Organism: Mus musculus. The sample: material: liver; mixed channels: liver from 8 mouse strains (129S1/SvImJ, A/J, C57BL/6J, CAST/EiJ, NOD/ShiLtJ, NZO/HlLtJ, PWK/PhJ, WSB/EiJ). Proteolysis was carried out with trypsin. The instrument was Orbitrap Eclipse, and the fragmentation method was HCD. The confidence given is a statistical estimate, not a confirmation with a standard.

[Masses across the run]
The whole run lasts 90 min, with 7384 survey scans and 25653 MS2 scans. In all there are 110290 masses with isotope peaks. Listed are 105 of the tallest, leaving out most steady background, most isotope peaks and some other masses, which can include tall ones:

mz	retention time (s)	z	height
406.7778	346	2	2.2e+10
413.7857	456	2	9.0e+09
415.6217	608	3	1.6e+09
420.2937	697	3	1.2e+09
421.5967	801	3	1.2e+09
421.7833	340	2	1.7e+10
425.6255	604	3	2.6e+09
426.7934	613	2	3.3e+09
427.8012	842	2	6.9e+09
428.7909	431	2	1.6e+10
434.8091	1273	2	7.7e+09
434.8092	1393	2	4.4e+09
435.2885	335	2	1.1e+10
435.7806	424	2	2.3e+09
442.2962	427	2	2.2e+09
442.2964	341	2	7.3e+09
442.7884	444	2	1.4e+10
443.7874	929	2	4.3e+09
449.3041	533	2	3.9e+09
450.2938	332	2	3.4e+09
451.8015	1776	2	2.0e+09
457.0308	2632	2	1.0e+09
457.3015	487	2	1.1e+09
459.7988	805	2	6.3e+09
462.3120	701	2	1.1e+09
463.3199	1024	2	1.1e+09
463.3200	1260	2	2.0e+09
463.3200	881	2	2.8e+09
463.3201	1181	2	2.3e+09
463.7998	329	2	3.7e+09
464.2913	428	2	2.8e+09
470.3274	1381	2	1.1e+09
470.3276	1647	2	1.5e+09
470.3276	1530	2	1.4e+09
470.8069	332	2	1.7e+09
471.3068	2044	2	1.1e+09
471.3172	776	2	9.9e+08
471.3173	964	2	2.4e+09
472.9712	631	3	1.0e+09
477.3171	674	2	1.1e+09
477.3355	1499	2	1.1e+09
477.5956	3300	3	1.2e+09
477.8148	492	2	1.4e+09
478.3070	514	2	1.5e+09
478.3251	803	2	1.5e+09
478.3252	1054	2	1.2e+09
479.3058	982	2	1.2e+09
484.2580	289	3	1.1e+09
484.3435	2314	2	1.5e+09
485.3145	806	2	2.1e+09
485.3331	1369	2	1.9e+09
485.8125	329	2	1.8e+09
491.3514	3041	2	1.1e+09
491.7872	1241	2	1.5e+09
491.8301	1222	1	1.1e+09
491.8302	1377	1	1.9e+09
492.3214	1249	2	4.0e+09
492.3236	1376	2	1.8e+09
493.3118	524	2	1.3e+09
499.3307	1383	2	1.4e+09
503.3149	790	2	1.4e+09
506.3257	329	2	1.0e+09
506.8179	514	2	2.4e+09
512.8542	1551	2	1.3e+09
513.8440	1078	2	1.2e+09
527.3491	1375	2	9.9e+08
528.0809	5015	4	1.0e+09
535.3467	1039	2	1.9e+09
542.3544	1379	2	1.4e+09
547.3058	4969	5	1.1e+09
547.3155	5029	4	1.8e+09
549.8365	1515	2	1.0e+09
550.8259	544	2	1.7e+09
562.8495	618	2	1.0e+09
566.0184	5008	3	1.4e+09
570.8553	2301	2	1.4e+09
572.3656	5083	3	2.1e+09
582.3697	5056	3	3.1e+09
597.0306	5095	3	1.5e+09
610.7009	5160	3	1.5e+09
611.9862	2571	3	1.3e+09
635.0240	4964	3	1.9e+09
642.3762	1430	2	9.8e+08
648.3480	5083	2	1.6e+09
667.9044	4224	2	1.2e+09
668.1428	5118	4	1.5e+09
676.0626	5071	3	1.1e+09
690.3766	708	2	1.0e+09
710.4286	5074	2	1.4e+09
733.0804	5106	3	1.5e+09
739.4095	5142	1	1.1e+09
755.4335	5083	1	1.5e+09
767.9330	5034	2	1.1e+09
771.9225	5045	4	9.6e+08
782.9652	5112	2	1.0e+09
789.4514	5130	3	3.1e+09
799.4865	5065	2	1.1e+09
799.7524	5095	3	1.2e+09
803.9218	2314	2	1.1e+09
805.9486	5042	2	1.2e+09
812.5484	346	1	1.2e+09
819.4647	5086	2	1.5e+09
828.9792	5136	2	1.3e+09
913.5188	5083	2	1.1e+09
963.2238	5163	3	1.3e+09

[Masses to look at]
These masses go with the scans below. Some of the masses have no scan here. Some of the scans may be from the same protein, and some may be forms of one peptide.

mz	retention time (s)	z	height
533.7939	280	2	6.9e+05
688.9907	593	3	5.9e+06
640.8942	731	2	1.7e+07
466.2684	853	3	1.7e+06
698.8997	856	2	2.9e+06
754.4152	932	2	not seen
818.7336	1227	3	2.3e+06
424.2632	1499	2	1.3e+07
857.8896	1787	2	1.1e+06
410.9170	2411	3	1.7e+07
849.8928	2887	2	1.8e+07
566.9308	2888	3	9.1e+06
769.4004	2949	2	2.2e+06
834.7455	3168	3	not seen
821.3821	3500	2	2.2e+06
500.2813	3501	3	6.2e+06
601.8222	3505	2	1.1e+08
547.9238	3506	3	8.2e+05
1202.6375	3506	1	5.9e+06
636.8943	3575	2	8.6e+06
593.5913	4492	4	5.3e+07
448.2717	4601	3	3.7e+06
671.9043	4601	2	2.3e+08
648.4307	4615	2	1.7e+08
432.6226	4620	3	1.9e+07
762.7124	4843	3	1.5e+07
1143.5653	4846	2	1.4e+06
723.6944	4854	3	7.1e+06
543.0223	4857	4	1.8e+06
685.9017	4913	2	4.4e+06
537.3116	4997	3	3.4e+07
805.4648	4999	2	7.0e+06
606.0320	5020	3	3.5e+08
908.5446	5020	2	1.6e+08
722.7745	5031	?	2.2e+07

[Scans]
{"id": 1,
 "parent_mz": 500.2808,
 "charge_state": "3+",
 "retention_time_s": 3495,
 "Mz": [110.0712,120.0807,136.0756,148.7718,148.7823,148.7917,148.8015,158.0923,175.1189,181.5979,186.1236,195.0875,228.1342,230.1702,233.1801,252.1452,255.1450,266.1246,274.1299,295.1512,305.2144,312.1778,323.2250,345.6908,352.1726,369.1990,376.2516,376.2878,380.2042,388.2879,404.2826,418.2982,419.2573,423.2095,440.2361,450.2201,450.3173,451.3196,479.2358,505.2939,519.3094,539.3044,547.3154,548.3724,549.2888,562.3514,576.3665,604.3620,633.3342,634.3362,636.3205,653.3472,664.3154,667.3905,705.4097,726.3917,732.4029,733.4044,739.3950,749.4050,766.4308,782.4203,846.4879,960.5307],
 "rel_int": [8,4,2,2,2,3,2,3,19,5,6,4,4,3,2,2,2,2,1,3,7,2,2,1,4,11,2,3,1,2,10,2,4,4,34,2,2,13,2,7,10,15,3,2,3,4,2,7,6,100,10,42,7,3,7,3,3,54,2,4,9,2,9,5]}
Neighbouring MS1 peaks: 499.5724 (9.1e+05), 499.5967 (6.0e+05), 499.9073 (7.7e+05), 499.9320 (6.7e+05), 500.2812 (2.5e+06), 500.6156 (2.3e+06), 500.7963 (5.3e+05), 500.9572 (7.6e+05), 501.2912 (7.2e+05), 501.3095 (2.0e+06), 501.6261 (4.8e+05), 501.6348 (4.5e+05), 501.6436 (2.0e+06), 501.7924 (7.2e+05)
Annotation: {"175.1189": "y1", "312.1778": "y2", "369.1990": "y3", "440.2361": "y4", "539.3044": "y5", "653.3472": "y6", "766.4308": "y7", "404.2826": "b1", "519.3094": "b2", "634.3362": "b3", "733.4044": "b4", "846.4879": "b5", "960.5307": "b6", "158.0923": "y1-NH3", "295.1512": "y2-NH3", "352.1726": "y3-NH3", "423.2095": "y4-NH3", "636.3205": "y6-NH3", "749.4050": "y7-NH3", "376.2878": "a1", "705.4097": "a4", "195.0875": "internal GH", "228.1342": "internal IN", "266.1246": "internal AGH", "110.0712": "immonium H", "305.2144": "whole tag"}
What it could be:
1. [TMTpro]-VDDVINVAGHR	very strong
From: Acyl-CoA synthetase short-chain family member 3, mitochondrial (Acss3, Q14DH7)

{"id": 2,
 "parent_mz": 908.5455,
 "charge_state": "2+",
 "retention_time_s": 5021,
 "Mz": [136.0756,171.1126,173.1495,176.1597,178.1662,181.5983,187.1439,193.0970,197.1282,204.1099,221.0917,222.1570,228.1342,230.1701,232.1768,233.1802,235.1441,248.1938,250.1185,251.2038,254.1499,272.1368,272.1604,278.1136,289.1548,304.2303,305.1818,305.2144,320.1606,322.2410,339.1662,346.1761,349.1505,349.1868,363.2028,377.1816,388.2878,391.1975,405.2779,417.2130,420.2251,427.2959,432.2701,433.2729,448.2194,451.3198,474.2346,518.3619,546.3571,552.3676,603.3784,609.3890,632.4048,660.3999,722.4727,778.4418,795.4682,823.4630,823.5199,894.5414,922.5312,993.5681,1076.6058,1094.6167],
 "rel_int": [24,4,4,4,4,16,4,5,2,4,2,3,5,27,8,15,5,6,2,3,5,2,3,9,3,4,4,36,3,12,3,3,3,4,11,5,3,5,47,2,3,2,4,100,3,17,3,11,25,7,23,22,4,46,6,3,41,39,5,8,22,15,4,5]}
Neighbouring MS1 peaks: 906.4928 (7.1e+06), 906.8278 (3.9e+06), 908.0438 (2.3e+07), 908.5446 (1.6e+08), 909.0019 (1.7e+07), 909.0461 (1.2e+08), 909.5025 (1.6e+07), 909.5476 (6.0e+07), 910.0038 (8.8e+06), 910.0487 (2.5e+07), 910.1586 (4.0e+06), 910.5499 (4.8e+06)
Annotation: {"451.3198": "y1", "552.3676": "y2", "609.3890": "y3", "722.4727": "y4", "823.5199": "y5", "433.2729": "b1", "546.3571": "b2", "603.3784": "b3", "660.3999": "b4", "823.4630": "b5", "922.5312": "b6", "993.5681": "b7", "1094.6167": "b8", "1076.6058": "b8-H2O", "405.2779": "a1", "518.3619": "a2", "632.4048": "a4", "795.4682": "a5", "894.5414": "a6", "171.1126": "internal LG", "193.0970": "internal GY-CO", "221.0917": "internal GY", "228.1342": "internal LGG", "254.1499": "internal VAT-H2O", "272.1604": "internal VAT", "278.1136": "internal GGY", "320.1606": "internal GYV", "377.1816": "internal GGYV", "391.1975": "internal LGGY", "136.0756": "immonium Y", "305.2144": "whole tag"}
What it could be:
1. [TMTpro]-QLGGYVATIGTK[TMTpro]	very strong
From: Regucalcin (Rgn, Q64374)

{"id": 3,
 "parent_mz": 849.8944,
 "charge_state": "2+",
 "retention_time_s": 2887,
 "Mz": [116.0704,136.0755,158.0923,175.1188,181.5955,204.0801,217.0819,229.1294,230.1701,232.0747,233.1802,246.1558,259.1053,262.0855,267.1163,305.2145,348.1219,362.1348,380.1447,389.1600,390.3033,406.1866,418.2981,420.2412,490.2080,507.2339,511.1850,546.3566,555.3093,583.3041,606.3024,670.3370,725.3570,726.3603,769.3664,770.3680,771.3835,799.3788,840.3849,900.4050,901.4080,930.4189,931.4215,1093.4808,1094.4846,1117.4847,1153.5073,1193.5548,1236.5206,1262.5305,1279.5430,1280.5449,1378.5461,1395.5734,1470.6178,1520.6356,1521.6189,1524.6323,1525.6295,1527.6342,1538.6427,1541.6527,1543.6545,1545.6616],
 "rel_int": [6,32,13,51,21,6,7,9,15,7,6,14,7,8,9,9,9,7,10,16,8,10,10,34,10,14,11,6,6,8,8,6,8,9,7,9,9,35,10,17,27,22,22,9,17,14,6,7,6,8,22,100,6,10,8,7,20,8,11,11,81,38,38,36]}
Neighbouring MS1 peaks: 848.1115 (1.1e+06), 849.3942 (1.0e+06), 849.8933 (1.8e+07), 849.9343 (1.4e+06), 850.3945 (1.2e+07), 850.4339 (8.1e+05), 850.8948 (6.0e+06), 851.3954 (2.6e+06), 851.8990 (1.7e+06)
Annotation: {"175.1188": "y1", "246.1558": "y2", "406.1866": "y3", "507.2339": "y4", "606.3024": "y5", "769.3664": "y6", "900.4050": "y7", "1279.5430": "y10", "420.2412": "b1", "583.3041": "b2", "670.3370": "b3", "799.3788": "b4", "930.4189": "b5", "1093.4808": "b6", "158.0923": "y1-NH3", "229.1294": "y2-NH3", "389.1600": "y3-NH3", "490.2080": "y4-NH3", "555.3093": "a2", "771.3835": "a4", "348.1219": "internal SEM", "362.1348": "internal YSE-H2O", "380.1447": "internal YSE", "511.1850": "internal YSEM", "136.0755": "immonium Y", "305.2145": "whole tag", "931.4215": "b5 M+1"}
What it could be:
1. [TMTpro]-DYSEMYVTC[Carbamidomethyl]AR	very strong
From: Regucalcin (Rgn, Q64374)

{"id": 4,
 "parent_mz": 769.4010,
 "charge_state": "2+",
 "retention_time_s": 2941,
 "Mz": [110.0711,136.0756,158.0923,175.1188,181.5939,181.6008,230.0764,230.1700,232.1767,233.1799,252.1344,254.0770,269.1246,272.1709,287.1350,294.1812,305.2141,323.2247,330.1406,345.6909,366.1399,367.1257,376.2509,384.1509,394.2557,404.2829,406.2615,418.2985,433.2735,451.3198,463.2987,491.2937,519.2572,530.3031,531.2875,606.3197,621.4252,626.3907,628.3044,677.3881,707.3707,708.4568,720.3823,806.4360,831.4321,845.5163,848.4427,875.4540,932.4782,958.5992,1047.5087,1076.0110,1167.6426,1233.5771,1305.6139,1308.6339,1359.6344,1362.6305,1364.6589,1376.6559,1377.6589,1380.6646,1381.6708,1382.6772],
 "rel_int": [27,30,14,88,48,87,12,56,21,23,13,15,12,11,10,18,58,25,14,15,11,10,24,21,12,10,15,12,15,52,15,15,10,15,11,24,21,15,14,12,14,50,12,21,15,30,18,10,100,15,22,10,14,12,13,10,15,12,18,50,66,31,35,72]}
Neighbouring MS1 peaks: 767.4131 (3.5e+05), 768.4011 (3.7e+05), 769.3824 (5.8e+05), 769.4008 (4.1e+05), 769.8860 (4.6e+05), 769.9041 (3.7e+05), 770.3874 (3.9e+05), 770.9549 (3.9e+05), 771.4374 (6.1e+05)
Annotation: {"175.1188": "y1", "531.2875": "y4", "831.4321": "y7", "932.4782": "y8", "1047.5087": "y9", "491.2937": "b1", "606.3197": "b2", "707.3707": "b3", "806.4360": "b4", "158.0923": "y1-NH3", "287.1350": "y2-NH3", "628.3044": "y5-NH3", "875.4540": "b5-H2O", "463.2987": "a1", "330.1406": "internal SNQ", "305.2141": "whole tag"}
What it could be:
1. [TMTpro]-WDTVSNQVQ[Deamidated]R	strong
From: Regucalcin (Rgn, Q64374)

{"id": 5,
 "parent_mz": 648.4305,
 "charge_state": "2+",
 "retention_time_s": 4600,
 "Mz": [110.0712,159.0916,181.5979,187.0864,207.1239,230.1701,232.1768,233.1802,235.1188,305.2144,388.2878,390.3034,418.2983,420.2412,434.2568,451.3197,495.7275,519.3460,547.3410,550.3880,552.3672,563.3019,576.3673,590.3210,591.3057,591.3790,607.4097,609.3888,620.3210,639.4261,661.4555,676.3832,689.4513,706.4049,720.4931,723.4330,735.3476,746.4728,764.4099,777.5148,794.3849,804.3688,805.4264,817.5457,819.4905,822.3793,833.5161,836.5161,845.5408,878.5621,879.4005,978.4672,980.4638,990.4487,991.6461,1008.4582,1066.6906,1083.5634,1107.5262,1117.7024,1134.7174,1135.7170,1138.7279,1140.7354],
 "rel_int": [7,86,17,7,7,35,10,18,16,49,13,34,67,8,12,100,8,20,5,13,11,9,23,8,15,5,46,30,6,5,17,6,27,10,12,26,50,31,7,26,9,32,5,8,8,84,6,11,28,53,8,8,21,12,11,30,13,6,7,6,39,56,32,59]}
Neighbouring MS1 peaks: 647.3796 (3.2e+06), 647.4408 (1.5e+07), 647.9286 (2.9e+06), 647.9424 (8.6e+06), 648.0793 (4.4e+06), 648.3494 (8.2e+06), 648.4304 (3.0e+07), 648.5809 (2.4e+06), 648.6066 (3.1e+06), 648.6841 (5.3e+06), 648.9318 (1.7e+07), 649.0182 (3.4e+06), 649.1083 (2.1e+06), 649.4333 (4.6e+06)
Annotation: {"451.3197": "y1", "550.3880": "y2", "607.4097": "y3", "720.4931": "y4", "777.5148": "y5", "878.5621": "y6", "418.2983": "b1", "519.3460": "b2", "576.3673": "b3", "689.4513": "b4", "746.4728": "b5", "845.5408": "b6", "390.3034": "a1", "661.4555": "a4", "817.5457": "a6", "639.4261": "parent-H2O^2", "305.2144": "whole tag"}
What it could be:
1. [TMTpro]-ITGLGVK[TMTpro]	very strong
From: Regucalcin (Rgn, Q64374)

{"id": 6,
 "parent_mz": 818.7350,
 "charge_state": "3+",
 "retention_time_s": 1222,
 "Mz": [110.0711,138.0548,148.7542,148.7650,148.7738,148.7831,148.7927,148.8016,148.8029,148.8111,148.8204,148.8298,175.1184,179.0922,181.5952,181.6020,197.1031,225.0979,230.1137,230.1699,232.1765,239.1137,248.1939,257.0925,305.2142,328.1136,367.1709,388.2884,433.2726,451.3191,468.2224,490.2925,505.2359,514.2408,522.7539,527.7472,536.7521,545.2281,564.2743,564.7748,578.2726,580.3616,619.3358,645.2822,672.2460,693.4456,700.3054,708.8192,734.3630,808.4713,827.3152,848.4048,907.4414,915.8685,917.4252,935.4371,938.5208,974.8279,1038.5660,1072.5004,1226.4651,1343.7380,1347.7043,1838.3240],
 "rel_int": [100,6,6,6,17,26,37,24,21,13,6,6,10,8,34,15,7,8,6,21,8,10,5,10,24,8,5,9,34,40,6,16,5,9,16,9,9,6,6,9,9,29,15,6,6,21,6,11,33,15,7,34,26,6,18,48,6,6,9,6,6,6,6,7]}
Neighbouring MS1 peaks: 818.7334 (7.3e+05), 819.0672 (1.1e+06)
Annotation: {"451.3191": "y1", "580.3616": "y2", "693.4456": "y3", "808.4713": "y4", "1038.5660": "y6", "433.2726": "b1", "490.2925": "b2", "619.3358": "b3", "734.3630": "b4", "848.4048": "b5", "935.4371": "b6", "1072.5004": "b7", "536.7521": "b7^2", "708.8192": "b10^2", "917.4252": "b6-H2O", "527.7472": "b7-H2O^2", "578.2726": "b8-H2O^2", "700.3054": "b10-NH3^2", "907.4414": "a6", "197.1031": "internal SH-CO", "225.0979": "internal SH", "230.1137": "internal TQ", "239.1137": "internal HT", "367.1709": "internal HTQ", "110.0711": "immonium H", "305.2142": "whole tag"}
What it could be:
1. [TMTpro]-QGEDNSHTQDTEDLEK[TMTpro]	very strong
From: Protein LYRIC (Mtdh, Q80WJ7)

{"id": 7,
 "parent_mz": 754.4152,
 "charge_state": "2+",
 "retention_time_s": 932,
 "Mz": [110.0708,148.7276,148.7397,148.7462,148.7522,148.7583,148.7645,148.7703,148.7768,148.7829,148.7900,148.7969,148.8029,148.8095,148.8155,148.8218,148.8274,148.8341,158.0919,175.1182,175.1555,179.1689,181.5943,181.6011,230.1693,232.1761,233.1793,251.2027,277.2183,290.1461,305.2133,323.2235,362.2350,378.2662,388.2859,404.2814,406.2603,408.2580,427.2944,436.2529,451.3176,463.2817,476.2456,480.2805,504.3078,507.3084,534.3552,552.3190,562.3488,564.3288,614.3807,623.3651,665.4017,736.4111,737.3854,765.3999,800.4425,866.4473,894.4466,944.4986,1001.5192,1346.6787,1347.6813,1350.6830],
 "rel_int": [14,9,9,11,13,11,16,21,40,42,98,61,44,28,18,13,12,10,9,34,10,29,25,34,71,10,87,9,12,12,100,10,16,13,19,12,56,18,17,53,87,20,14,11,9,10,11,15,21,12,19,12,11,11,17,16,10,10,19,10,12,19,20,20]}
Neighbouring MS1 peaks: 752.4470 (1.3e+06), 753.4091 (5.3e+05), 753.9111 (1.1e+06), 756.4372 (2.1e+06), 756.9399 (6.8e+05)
Annotation: {"451.3176": "y1", "614.3807": "y2", "800.4425": "y4", "944.4986": "y6", "1001.5192": "y7", "406.2603": "b1", "507.3084": "b2", "564.3288": "b3", "765.3999": "b6", "894.4466": "b7", "378.2662": "a1", "866.4473": "a7", "305.2133": "whole tag"}
What it could be:
1. [TMTpro]-TTGSGGEYK[TMTpro]	very strong
From: Acyl-CoA synthetase short-chain family member 3, mitochondrial (Acss3, Q14DH7)

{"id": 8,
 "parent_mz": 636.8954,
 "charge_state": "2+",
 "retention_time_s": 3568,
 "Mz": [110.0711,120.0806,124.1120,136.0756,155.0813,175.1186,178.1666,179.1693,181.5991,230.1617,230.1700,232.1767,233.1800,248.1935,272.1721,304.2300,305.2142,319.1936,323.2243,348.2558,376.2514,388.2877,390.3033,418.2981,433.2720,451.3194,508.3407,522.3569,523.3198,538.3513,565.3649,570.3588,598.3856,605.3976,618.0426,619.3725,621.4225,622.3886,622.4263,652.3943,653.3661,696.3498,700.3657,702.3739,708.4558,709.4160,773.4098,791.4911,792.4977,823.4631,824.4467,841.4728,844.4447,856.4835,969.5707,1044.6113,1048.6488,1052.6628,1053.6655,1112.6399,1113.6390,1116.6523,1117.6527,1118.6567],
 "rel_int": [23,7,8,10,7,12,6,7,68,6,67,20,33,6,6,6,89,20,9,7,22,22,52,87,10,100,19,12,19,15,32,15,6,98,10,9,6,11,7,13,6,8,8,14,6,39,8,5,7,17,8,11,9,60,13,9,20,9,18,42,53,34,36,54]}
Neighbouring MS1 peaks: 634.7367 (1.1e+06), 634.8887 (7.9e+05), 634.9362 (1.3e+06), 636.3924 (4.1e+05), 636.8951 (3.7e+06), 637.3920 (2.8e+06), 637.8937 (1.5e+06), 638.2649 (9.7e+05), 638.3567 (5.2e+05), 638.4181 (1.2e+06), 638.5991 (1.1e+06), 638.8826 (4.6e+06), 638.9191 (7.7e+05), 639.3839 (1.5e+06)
Annotation: none
What it could be: no peptide assigned

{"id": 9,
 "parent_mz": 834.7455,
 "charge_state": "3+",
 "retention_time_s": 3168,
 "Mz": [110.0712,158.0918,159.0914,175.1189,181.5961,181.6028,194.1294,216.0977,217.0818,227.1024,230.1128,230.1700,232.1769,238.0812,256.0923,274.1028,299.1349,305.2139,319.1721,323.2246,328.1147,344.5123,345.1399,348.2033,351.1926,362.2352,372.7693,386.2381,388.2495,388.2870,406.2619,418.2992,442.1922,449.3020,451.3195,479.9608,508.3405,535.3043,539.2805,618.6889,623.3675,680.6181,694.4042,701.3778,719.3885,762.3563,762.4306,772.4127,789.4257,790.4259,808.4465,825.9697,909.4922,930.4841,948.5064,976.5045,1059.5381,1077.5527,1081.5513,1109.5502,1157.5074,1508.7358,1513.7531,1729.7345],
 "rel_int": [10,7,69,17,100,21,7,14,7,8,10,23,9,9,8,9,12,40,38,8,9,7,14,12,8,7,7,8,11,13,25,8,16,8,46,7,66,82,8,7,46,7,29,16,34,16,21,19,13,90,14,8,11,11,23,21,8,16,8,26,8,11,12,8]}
Annotation: {"451.3195": "y1", "508.3405": "y2", "623.3675": "y3", "694.4042": "y4", "808.4465": "y5", "909.4922": "y6", "1081.5513": "y8", "406.2619": "b1", "535.3043": "b2", "719.3885": "b4", "790.4259": "b5", "976.5045": "b6", "1077.5527": "b7", "701.3778": "b4-H2O", "772.4127": "b5-H2O", "1059.5381": "b7-H2O", "762.4306": "a5", "948.5064": "a6", "216.0977": "internal TN", "217.0818": "internal DT", "227.1024": "internal EP", "230.1128": "internal TQ", "256.0923": "internal DTG-H2O", "274.1028": "internal DTG", "345.1399": "internal TQD", "159.0914": "immonium W", "305.2139": "whole tag"}
What it could be:
1. [TMTpro]-TEPSAWTQDTGDTNAN[Deamidated]GK[TMTpro]	very strong
From: Protein LYRIC (Mtdh, Q80WJ7)

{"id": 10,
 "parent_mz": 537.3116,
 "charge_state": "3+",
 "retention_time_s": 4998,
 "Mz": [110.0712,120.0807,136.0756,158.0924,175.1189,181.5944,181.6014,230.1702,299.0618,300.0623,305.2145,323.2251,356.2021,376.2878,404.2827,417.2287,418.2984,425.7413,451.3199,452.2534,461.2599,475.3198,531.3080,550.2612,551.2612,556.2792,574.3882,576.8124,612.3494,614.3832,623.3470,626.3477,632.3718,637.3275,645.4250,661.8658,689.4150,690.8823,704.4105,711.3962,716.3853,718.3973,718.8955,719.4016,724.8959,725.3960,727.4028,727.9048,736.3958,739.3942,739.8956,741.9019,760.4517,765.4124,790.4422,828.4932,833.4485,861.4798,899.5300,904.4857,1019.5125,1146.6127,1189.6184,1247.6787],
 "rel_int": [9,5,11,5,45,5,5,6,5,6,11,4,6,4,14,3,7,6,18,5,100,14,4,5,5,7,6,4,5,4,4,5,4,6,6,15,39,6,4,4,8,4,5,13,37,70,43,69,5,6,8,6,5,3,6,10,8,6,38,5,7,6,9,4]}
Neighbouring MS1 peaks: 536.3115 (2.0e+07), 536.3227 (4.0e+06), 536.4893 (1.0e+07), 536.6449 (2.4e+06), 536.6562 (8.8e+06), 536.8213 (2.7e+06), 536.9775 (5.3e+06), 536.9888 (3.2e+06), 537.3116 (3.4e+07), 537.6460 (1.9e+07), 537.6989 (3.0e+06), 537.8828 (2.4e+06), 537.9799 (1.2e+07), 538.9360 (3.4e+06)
Annotation: {"175.1189": "y1", "632.3718": "y6", "828.4932": "y8", "899.5300": "y9", "404.2827": "b1", "475.3198": "b2", "574.3882": "b3", "711.3962": "b4", "158.0924": "y1-NH3", "1019.5125": "y10-NH3", "1189.6184": "y12-NH3", "861.4798": "b6-H2O", "376.2878": "a1", "531.3080": "parent-H2O^3", "305.2145": "whole tag"}
What it could be:
1. [TMTpro]-VAVDAPVSSVALR with a sodium ion in place of a proton (+21.982 Da); the site is not settled	strong
From: Regucalcin (Rgn, Q64374)

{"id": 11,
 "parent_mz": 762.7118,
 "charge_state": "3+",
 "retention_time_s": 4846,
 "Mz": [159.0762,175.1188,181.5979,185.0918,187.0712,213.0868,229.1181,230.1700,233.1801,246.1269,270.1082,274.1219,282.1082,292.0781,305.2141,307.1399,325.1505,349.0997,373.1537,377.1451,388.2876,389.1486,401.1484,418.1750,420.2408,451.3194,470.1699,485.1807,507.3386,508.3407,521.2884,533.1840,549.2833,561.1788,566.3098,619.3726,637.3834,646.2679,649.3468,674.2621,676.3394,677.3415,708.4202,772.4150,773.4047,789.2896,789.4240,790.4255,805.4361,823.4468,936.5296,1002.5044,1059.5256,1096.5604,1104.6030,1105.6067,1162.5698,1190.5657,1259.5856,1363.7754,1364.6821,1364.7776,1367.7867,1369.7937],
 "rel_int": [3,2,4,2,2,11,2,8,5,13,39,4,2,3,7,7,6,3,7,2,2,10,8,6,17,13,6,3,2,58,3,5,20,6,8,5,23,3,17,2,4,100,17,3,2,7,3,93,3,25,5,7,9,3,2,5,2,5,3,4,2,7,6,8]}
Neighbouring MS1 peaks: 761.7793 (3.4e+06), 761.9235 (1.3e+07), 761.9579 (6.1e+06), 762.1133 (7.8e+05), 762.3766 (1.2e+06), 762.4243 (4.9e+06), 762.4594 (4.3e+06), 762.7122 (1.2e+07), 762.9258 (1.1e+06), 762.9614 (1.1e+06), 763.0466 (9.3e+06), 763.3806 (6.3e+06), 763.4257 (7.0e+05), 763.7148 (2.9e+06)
Annotation: {"451.3194": "y1", "508.3407": "y2", "637.3834": "y3", "708.4202": "y4", "823.4468": "y5", "936.5296": "y6", "1096.5604": "y7", "420.2408": "b1", "549.2833": "b2", "677.3415": "b3", "790.4255": "b4", "1002.5044": "b6", "1059.5256": "b7", "1190.5657": "b8", "619.3726": "y3-H2O", "805.4361": "y5-H2O", "772.4150": "b4-H2O", "773.4047": "b4-NH3", "521.2884": "a2", "649.3468": "a3", "1162.5698": "a8", "159.0762": "internal DA-CO", "185.0918": "internal PD-CO", "187.0712": "internal DA", "213.0868": "internal PD", "229.1181": "internal ID", "246.1269": "internal C[Carbamidomethyl]I-CO", "270.1082": "internal PDG", "274.1219": "internal C[Carbamidomethyl]I", "292.0781": "internal MC[Carbamidomethyl]", "349.0997": "internal GMC[Carbamidomethyl]", "389.1486": "internal C[Carbamidomethyl]ID", "401.1484": "internal PDGM", "561.1788": "internal PDGMC[Carbamidomethyl]", "674.2621": "internal PDGMC[Carbamidomethyl]I", "305.2141": "whole tag"}
What it could be:
1. [TMTpro]-DEQIPDGMC[Carbamidomethyl]IDAEGK[TMTpro]	very strong
From: Regucalcin (Rgn, Q64374)

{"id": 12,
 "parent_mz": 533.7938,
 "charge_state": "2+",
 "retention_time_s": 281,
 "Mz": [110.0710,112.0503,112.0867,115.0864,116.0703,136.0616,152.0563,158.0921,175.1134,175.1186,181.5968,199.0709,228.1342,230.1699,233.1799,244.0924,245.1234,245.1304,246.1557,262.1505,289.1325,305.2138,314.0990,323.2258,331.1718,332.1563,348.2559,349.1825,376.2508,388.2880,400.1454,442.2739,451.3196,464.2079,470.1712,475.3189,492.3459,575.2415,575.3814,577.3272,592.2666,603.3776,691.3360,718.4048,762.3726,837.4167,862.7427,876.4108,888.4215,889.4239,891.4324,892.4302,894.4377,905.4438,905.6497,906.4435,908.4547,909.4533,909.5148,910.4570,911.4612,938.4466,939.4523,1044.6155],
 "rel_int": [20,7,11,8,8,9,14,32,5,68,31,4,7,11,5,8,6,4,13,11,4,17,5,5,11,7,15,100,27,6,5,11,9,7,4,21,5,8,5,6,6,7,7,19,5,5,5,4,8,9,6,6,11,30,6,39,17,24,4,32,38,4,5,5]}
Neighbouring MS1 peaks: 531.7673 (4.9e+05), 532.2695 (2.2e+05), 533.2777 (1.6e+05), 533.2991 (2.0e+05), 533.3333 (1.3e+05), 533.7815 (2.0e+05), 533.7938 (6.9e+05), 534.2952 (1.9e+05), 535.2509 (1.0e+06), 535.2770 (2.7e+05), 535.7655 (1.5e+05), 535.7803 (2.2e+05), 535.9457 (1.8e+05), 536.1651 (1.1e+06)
Annotation: {"175.1186": "y1", "262.1505": "y2", "349.1825": "y3", "464.2079": "y4", "592.2666": "y5", "691.3360": "y6", "376.2508": "b1", "475.3189": "b2", "603.3776": "b3", "718.4048": "b4", "158.0921": "y1-NH3", "245.1234": "y2-NH3", "331.1718": "y3-H2O", "332.1563": "y3-NH3", "575.2415": "y5-NH3", "348.2559": "a1", "575.3814": "a3", "228.1342": "internal VQ", "244.0924": "internal QN[Deamidated]", "112.0867": "immonium R-NH3", "305.2138": "whole tag"}
What it could be:
1. [TMTpro]-AVQN[Deamidated]SSR	very strong
From: Protein LYRIC (Mtdh, Q80WJ7)

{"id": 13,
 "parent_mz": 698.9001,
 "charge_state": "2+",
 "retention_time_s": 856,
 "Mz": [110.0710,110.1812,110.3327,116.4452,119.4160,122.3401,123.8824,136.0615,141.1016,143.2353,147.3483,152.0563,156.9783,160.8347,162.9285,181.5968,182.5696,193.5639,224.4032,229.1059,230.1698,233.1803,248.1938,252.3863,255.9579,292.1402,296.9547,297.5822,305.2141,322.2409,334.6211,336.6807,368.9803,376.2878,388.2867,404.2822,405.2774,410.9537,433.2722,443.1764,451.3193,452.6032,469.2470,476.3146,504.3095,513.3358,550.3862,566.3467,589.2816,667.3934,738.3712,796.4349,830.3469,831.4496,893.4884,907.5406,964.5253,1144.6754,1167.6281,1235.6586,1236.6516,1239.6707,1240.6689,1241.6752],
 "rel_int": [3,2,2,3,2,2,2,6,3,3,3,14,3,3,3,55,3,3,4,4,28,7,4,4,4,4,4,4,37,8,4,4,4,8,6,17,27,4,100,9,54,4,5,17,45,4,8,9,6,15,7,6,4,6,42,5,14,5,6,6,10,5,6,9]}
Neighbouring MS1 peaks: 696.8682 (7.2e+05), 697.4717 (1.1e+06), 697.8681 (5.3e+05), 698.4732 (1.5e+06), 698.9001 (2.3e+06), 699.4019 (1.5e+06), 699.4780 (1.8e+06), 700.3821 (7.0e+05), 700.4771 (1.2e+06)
Annotation: {"451.3193": "y1", "566.3467": "y2", "667.3934": "y3", "796.4349": "y4", "893.4884": "y5", "964.5253": "y6", "433.2722": "b1", "504.3095": "b2", "831.4496": "b5", "405.2774": "a1", "476.3146": "a2", "443.1764": "internal PETD", "305.2141": "whole tag"}
What it could be:
1. [TMTpro]-QAPETDK[TMTpro]	very strong
From: Protein LYRIC (Mtdh, Q80WJ7)

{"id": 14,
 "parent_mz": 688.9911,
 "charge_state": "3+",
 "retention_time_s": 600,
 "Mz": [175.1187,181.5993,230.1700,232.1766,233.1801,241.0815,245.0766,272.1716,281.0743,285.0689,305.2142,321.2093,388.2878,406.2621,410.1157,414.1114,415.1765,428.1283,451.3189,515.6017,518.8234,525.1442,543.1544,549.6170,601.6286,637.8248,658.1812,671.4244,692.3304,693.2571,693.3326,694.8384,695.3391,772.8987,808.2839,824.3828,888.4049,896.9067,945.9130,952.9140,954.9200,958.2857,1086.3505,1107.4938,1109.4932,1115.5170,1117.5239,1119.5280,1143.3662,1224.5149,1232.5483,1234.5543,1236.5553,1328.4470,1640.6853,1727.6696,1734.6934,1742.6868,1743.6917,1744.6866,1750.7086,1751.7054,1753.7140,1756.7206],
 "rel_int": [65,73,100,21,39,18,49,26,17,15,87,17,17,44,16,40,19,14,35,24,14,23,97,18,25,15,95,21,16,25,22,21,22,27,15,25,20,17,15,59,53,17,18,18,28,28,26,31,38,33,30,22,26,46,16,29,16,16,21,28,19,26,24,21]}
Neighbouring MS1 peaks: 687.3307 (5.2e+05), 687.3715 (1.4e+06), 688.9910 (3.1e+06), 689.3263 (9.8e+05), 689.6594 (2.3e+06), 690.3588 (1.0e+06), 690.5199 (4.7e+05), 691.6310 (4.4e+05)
Annotation: {"285.0689": "y2", "414.1114": "y3", "543.1544": "y4", "658.1812": "y5", "958.2857": "y9", "1086.3505": "y11", "1143.3662": "y12", "1328.4470": "y14", "518.8234": "b5^2", "525.1442": "y4-H2O", "410.1157": "internal EEE[Cation:Na]", "305.2142": "whole tag"}
What it could be:
1. [TMTpro]-K[TMTpro]GQGGAGAGDDEEED with a sodium ion in place of a proton (+21.982 Da); the site is not settled	strong
From: Small ribosomal subunit protein uS4 (Rps9, Q6ZWN5)

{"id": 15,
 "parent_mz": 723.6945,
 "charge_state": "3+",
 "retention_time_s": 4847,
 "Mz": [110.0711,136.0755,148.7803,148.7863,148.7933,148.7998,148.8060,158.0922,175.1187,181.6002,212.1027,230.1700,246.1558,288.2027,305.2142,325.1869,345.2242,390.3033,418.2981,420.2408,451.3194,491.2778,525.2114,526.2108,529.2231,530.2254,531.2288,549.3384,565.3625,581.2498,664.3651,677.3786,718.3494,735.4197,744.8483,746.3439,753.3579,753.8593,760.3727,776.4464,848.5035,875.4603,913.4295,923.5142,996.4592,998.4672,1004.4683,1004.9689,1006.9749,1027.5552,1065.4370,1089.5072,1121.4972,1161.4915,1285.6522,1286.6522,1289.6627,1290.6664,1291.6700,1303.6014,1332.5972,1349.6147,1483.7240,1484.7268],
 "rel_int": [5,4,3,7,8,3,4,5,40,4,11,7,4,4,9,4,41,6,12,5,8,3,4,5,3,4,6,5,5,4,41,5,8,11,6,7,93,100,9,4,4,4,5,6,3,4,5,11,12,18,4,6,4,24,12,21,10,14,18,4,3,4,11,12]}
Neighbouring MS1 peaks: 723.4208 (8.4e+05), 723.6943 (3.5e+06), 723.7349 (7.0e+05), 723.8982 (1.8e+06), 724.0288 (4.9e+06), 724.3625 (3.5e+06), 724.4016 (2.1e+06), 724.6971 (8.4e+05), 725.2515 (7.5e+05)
Annotation: {"175.1187": "y1", "246.1558": "y2", "345.2242": "y3", "760.3727": "y6", "753.3579": "y13^2", "418.2981": "b1", "549.3384": "b2", "664.3651": "b3", "875.4603": "b5", "158.0922": "y1-NH3", "1065.4370": "y9-NH3", "744.8483": "y13-NH3^2", "390.3033": "a1", "325.1869": "internal PNI", "110.0711": "immonium H", "136.0755": "immonium Y", "305.2142": "whole tag", "753.8593": "y13^2 M+1"}
What it could be:
1. [TMTpro]-IMDPNIVGNEHYDVAR plus a sodium ion in place of a proton (+21.982 Da), site not determined	strong
From: ATP synthase F(1) complex catalytic subunit beta, mitochondrial (Atp5f1b, P56480)

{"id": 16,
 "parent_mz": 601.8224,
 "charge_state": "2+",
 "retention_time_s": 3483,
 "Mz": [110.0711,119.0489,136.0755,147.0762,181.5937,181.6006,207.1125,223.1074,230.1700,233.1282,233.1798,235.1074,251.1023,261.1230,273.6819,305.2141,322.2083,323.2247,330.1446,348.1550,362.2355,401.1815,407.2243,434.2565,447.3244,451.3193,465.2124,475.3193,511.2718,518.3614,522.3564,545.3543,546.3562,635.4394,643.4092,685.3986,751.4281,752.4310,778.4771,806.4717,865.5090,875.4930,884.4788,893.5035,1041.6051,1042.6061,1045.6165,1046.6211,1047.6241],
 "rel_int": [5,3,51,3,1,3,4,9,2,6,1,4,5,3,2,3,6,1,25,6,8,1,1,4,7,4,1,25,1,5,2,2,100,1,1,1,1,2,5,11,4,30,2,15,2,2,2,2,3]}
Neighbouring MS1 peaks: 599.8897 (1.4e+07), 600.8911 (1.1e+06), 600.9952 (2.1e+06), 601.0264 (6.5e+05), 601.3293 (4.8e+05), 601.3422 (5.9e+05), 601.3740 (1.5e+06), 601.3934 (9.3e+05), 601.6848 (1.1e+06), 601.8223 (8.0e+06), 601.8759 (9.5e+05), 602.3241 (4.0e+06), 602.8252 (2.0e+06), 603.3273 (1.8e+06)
Annotation: {"147.0762": "y2", "362.2355": "b1", "475.3193": "b2", "546.3562": "b3", "643.4092": "b4", "806.4717": "b5", "893.5035": "b6", "875.4930": "b6-H2O", "447.3244": "a2", "518.3614": "a3", "778.4771": "a5", "865.5090": "a6", "207.1125": "internal YA-CO", "223.1074": "internal YS-CO", "233.1282": "internal PY-CO", "235.1074": "internal YA", "251.1023": "internal YS", "261.1230": "internal PY", "330.1446": "internal PYS-H2O", "348.1550": "internal PYS", "136.0755": "immonium Y", "305.2141": "whole tag"}
What it could be:
1. [TMTpro]-GIAPYSYAG	very strong
From: Regucalcin (Rgn, Q64374)

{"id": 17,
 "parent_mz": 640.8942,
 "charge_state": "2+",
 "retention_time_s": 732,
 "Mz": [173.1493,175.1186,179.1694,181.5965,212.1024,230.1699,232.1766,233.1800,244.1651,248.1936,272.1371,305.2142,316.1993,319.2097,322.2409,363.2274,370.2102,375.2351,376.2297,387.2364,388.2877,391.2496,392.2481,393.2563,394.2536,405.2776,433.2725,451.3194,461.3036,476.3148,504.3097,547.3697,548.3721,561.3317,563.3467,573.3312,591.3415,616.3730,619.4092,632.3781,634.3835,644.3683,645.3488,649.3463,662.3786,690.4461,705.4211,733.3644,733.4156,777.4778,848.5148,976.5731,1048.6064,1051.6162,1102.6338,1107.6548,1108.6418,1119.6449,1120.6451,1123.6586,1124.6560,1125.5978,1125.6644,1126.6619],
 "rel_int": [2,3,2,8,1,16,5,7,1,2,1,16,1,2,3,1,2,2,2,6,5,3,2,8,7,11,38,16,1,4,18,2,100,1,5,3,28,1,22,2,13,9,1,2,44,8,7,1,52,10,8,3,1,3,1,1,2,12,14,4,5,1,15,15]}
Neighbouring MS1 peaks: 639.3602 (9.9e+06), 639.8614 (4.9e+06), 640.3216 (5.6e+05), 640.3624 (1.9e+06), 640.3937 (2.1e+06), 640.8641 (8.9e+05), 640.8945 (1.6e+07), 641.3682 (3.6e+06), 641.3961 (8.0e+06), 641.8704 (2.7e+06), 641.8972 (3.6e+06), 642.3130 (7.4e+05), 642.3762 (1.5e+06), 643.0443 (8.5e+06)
Annotation: {"451.3194": "y1", "548.3721": "y2", "619.4092": "y3", "690.4461": "y4", "777.4778": "y5", "848.5148": "y6", "433.2725": "b1", "504.3097": "b2", "591.3415": "b3", "662.3786": "b4", "733.4156": "b5", "573.3312": "b3-H2O", "644.3683": "b4-H2O", "645.3488": "b4-NH3", "405.2776": "a1", "476.3148": "a2", "563.3467": "a3", "634.3835": "a4", "705.4211": "a5", "632.3781": "parent-NH3^2", "305.2142": "whole tag"}
What it could be:
1. [TMTpro]-QASAAPK[TMTpro]	very strong
From: ATP synthase F(1) complex catalytic subunit beta, mitochondrial (Atp5f1b, P56480)

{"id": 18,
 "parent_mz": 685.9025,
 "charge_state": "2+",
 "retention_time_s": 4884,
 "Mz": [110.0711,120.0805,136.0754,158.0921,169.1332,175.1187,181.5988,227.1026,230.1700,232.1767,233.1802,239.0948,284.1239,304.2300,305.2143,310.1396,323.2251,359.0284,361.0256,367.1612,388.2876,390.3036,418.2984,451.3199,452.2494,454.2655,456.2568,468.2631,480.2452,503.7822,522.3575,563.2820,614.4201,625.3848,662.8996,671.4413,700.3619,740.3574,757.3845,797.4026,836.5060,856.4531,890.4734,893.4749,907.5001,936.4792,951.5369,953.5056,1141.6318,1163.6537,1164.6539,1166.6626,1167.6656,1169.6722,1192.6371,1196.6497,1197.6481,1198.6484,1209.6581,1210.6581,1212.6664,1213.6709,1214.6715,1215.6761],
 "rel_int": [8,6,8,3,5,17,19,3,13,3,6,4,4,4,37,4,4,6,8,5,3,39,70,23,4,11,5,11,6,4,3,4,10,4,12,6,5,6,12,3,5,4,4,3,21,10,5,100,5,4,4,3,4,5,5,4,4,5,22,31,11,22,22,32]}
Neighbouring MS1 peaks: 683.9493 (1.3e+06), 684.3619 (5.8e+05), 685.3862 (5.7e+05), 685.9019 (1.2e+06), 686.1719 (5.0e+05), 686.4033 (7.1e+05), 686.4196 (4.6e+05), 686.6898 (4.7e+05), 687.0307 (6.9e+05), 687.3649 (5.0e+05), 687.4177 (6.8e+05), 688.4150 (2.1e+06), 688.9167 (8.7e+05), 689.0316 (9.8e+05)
Annotation: {"175.1187": "y1", "700.3619": "y6", "757.3845": "y7", "856.4531": "y8", "953.5056": "y9", "418.2984": "b1", "614.4201": "b3", "671.4413": "b4", "158.0921": "y1-NH3", "456.2568": "y4-H2O", "740.3574": "y7-NH3", "936.4792": "y9-NH3", "390.3036": "a1", "284.1239": "internal GPE", "480.2452": "internal PVGPE", "305.2143": "whole tag"}
What it could be:
1. [TMTpro]-IPVGPET[Formyl]LGR	strong
From: ATP synthase F(1) complex catalytic subunit beta, mitochondrial (Atp5f1b, P56480)

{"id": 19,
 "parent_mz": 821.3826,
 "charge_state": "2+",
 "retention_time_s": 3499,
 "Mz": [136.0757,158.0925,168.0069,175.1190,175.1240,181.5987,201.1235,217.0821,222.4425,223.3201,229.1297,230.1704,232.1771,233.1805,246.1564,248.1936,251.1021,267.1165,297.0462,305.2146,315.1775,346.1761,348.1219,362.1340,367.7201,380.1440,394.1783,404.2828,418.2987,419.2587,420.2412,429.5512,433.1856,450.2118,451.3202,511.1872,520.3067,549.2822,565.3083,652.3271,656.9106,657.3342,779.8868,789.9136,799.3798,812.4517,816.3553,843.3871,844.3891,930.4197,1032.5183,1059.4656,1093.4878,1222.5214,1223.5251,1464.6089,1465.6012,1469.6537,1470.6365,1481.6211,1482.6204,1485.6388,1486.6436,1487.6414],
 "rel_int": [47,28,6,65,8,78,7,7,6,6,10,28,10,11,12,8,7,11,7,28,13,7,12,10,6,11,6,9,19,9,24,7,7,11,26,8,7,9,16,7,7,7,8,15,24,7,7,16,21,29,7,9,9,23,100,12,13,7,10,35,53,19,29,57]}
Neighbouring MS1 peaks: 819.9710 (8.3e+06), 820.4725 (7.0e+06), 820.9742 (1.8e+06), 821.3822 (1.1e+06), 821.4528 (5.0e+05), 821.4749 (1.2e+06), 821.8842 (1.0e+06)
Against scan 3, the neutral mass is about 57.02 Da lighter. The peaks in common include that scan's b1, b4, b5, b6, y1 and y2. Shifted by that mass: that scan's y4 to 450.2118, y5 to 549.2822, y7 to 843.3871, y10 to 1222.5214.
Annotation: {"175.1190": "y1", "246.1564": "y2", "450.2118": "y4", "549.2822": "y5", "843.3871": "y7", "1059.4656": "y9", "1222.5214": "y10", "420.2412": "b1", "799.3798": "b4", "930.4197": "b5", "1093.4878": "b6", "158.0925": "y1-NH3", "229.1297": "y2-NH3", "433.1856": "y4-NH3", "652.3271": "b3-H2O", "348.1219": "internal SEM", "362.1340": "internal YSE-H2O", "380.1440": "internal YSE", "394.1783": "internal MYV", "511.1872": "internal YSEM", "136.0757": "immonium Y", "305.2146": "whole tag"}
What it could be:
1. [TMTpro]-DYSEMYVTCAR	very strong
From: Regucalcin (Rgn, Q64374)

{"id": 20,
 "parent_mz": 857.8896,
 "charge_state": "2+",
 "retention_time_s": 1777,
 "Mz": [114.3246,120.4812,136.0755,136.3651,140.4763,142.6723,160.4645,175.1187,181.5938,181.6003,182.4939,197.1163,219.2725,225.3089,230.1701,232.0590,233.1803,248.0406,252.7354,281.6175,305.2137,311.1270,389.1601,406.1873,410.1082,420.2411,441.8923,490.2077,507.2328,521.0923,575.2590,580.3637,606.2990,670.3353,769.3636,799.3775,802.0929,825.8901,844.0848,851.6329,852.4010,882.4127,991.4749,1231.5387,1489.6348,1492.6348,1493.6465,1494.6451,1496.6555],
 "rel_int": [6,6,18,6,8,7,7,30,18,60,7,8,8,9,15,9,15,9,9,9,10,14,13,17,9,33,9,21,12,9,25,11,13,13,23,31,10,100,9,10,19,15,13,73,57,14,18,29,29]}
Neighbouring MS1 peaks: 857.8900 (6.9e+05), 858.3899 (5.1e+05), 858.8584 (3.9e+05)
Compared with scan 3, the neutral mass is about 15.99 Da heavier. The peaks in common include that scan's b1, b3, b4, y1, y3, y4, y5 and y6.
Annotation: {"175.1187": "y1", "406.1873": "y3", "507.2328": "y4", "606.2990": "y5", "769.3636": "y6", "420.2411": "b1", "670.3353": "b3", "799.3775": "b4", "389.1601": "y3-NH3", "490.2077": "y4-NH3", "852.4010": "y7-CH4SO", "1231.5387": "y10-CH4SO", "882.4127": "b5-CH4SO", "825.8901": "parent-CH4SO^2", "136.0755": "immonium Y", "305.2137": "whole tag"}
What it could be:
1. [TMTpro]-DYSEM[Oxidation]YVTC[Carbamidomethyl]AR	very strong
From: Regucalcin (Rgn, Q64374)

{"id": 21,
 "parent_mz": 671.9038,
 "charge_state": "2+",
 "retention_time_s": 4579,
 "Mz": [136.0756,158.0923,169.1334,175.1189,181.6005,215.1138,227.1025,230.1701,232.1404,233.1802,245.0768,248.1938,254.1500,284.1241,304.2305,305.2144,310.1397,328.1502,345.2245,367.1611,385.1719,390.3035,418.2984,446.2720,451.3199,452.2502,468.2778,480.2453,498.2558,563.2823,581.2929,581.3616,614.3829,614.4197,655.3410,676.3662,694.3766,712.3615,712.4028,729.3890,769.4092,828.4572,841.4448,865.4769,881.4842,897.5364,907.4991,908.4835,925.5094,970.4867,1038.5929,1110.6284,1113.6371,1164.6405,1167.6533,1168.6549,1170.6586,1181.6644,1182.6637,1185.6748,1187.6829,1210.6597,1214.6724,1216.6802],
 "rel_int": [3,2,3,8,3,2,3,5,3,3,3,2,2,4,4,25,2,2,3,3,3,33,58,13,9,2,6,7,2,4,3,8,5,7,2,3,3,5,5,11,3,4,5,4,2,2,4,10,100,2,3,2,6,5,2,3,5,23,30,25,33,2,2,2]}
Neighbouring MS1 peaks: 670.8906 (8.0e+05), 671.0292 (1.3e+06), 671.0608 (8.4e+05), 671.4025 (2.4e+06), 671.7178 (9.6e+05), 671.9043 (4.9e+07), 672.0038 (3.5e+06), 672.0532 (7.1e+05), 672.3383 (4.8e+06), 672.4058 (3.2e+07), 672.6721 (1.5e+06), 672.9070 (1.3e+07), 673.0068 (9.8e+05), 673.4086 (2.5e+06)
Compared with scan 18, this peptide measures about 28.00 Da lighter. The peaks in common include that scan's b1, b3 and y1. Moved by the same mass: scan 18's y7 to 729.3890, y8 to 828.4572, y9 to 925.5094.
Annotation: {"175.1189": "y1", "232.1404": "y2", "345.2245": "y3", "446.2720": "y4", "729.3890": "y7", "828.4572": "y8", "925.5094": "y9", "418.2984": "b1", "614.4197": "b3", "897.5364": "b6", "158.0923": "y1-NH3", "215.1138": "y2-NH3", "655.3410": "y6-NH3", "712.3615": "y7-NH3", "907.4991": "y9-H2O", "908.4835": "y9-NH3", "390.3035": "a1", "227.1025": "internal PE", "254.1500": "internal PVG", "284.1241": "internal GPE", "310.1397": "internal PET-H2O", "328.1502": "internal PET", "385.1719": "internal GPET", "480.2453": "internal PVGPE", "498.2558": "internal PETLG", "581.2929": "internal PVGPET", "305.2144": "whole tag"}
What it could be:
1. [TMTpro]-IPVGPETLGR	very strong
From: ATP synthase F(1) complex catalytic subunit beta, mitochondrial (Atp5f1b, P56480)

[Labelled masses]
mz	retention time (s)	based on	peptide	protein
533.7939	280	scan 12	[TMTpro]-AVQN[Deamidated]SSR	Mtdh
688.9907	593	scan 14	[TMTpro]-K[TMTpro]GQGGAGAGDDEEED + a sodium ion in place of a proton (+21.982 Da) (site open)	Rps9
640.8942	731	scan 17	[TMTpro]-QASAAPK[TMTpro]	Atp5f1b
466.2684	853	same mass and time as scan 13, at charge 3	[TMTpro]-QAPETDK[TMTpro]	Mtdh
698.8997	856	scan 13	[TMTpro]-QAPETDK[TMTpro]	Mtdh
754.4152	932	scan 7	[TMTpro]-TTGSGGEYK[TMTpro]	Acss3
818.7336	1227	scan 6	[TMTpro]-QGEDNSHTQDTEDLEK[TMTpro]	Mtdh
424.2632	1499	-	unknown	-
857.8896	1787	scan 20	[TMTpro]-DYSEM[Oxidation]YVTC[Carbamidomethyl]AR	Rgn
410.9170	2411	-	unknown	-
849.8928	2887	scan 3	[TMTpro]-DYSEMYVTC[Carbamidomethyl]AR	Rgn
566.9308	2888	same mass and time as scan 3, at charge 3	[TMTpro]-DYSEMYVTC[Carbamidomethyl]AR	Rgn
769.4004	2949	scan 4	[TMTpro]-WDTVSNQVQ[Deamidated]R	Rgn
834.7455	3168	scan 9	[TMTpro]-TEPSAWTQDTGDTNAN[Deamidated]GK[TMTpro]	Mtdh
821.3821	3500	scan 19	[TMTpro]-DYSEMYVTCAR	Rgn
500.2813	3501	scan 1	[TMTpro]-VDDVINVAGHR	Acss3
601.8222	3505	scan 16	[TMTpro]-GIAPYSYAG	Rgn
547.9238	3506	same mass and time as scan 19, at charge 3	[TMTpro]-DYSEMYVTCAR	Rgn
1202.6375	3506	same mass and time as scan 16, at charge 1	[TMTpro]-GIAPYSYAG	Rgn
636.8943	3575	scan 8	unknown	-
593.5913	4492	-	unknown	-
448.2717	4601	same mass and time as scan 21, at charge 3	[TMTpro]-IPVGPETLGR	Atp5f1b
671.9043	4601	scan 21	[TMTpro]-IPVGPETLGR	Atp5f1b
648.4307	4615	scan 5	[TMTpro]-ITGLGVK[TMTpro]	Rgn
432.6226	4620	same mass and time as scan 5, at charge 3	[TMTpro]-ITGLGVK[TMTpro]	Rgn
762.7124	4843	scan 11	[TMTpro]-DEQIPDGMC[Carbamidomethyl]IDAEGK[TMTpro]	Rgn
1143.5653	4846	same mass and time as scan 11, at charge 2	[TMTpro]-DEQIPDGMC[Carbamidomethyl]IDAEGK[TMTpro]	Rgn
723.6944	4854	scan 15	[TMTpro]-IMDPNIVGNEHYDVAR with a sodium ion in place of a proton (+21.982 Da) (unlocalised)	Atp5f1b
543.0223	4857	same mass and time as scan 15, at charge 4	[TMTpro]-IMDPNIVGNEHYDVAR with a sodium ion in place of a proton (+21.982 Da) (unlocalised)	Atp5f1b
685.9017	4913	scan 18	[TMTpro]-IPVGPET[Formyl]LGR	Atp5f1b
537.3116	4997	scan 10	[TMTpro]-VAVDAPVSSVALR + a sodium ion in place of a proton (+21.982 Da) (site open)	Rgn
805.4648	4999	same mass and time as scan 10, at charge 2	[TMTpro]-VAVDAPVSSVALR, carrying a sodium ion in place of a proton (+21.982 Da) at an undetermined site	Rgn
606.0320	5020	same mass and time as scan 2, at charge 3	[TMTpro]-QLGGYVATIGTK[TMTpro]	Rgn
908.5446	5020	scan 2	[TMTpro]-QLGGYVATIGTK[TMTpro]	Rgn
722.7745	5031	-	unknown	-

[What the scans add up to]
- Scans 1 and 7: 2 peptides of Acyl-CoA synthetase short-chain family member 3, mitochondrial (Acss3, Q14DH7). These scans cover residues 50-58 and 550-560 of its 682 residues.
- Scans 2, 3, 4, 5, 10, 11, 16, 19 and 20: 7 peptides of Regucalcin (Rgn, Q64374). These scans cover residues 42-76, 199-213, 254-264 and 284-299 of its 299 residues.
- Scans 6, 9, 12 and 13: 4 peptides of Protein LYRIC (Mtdh, Q80WJ7). These scans cover residues 150-156, 174-180, 314-331 and 449-464 of its 579 residues.
- Scans 15, 17, 18 and 21: 3 peptides of ATP synthase F(1) complex catalytic subunit beta, mitochondrial (Atp5f1b, P56480). These scans cover residues 49-55, 134-143 and 407-422 of its 529 residues.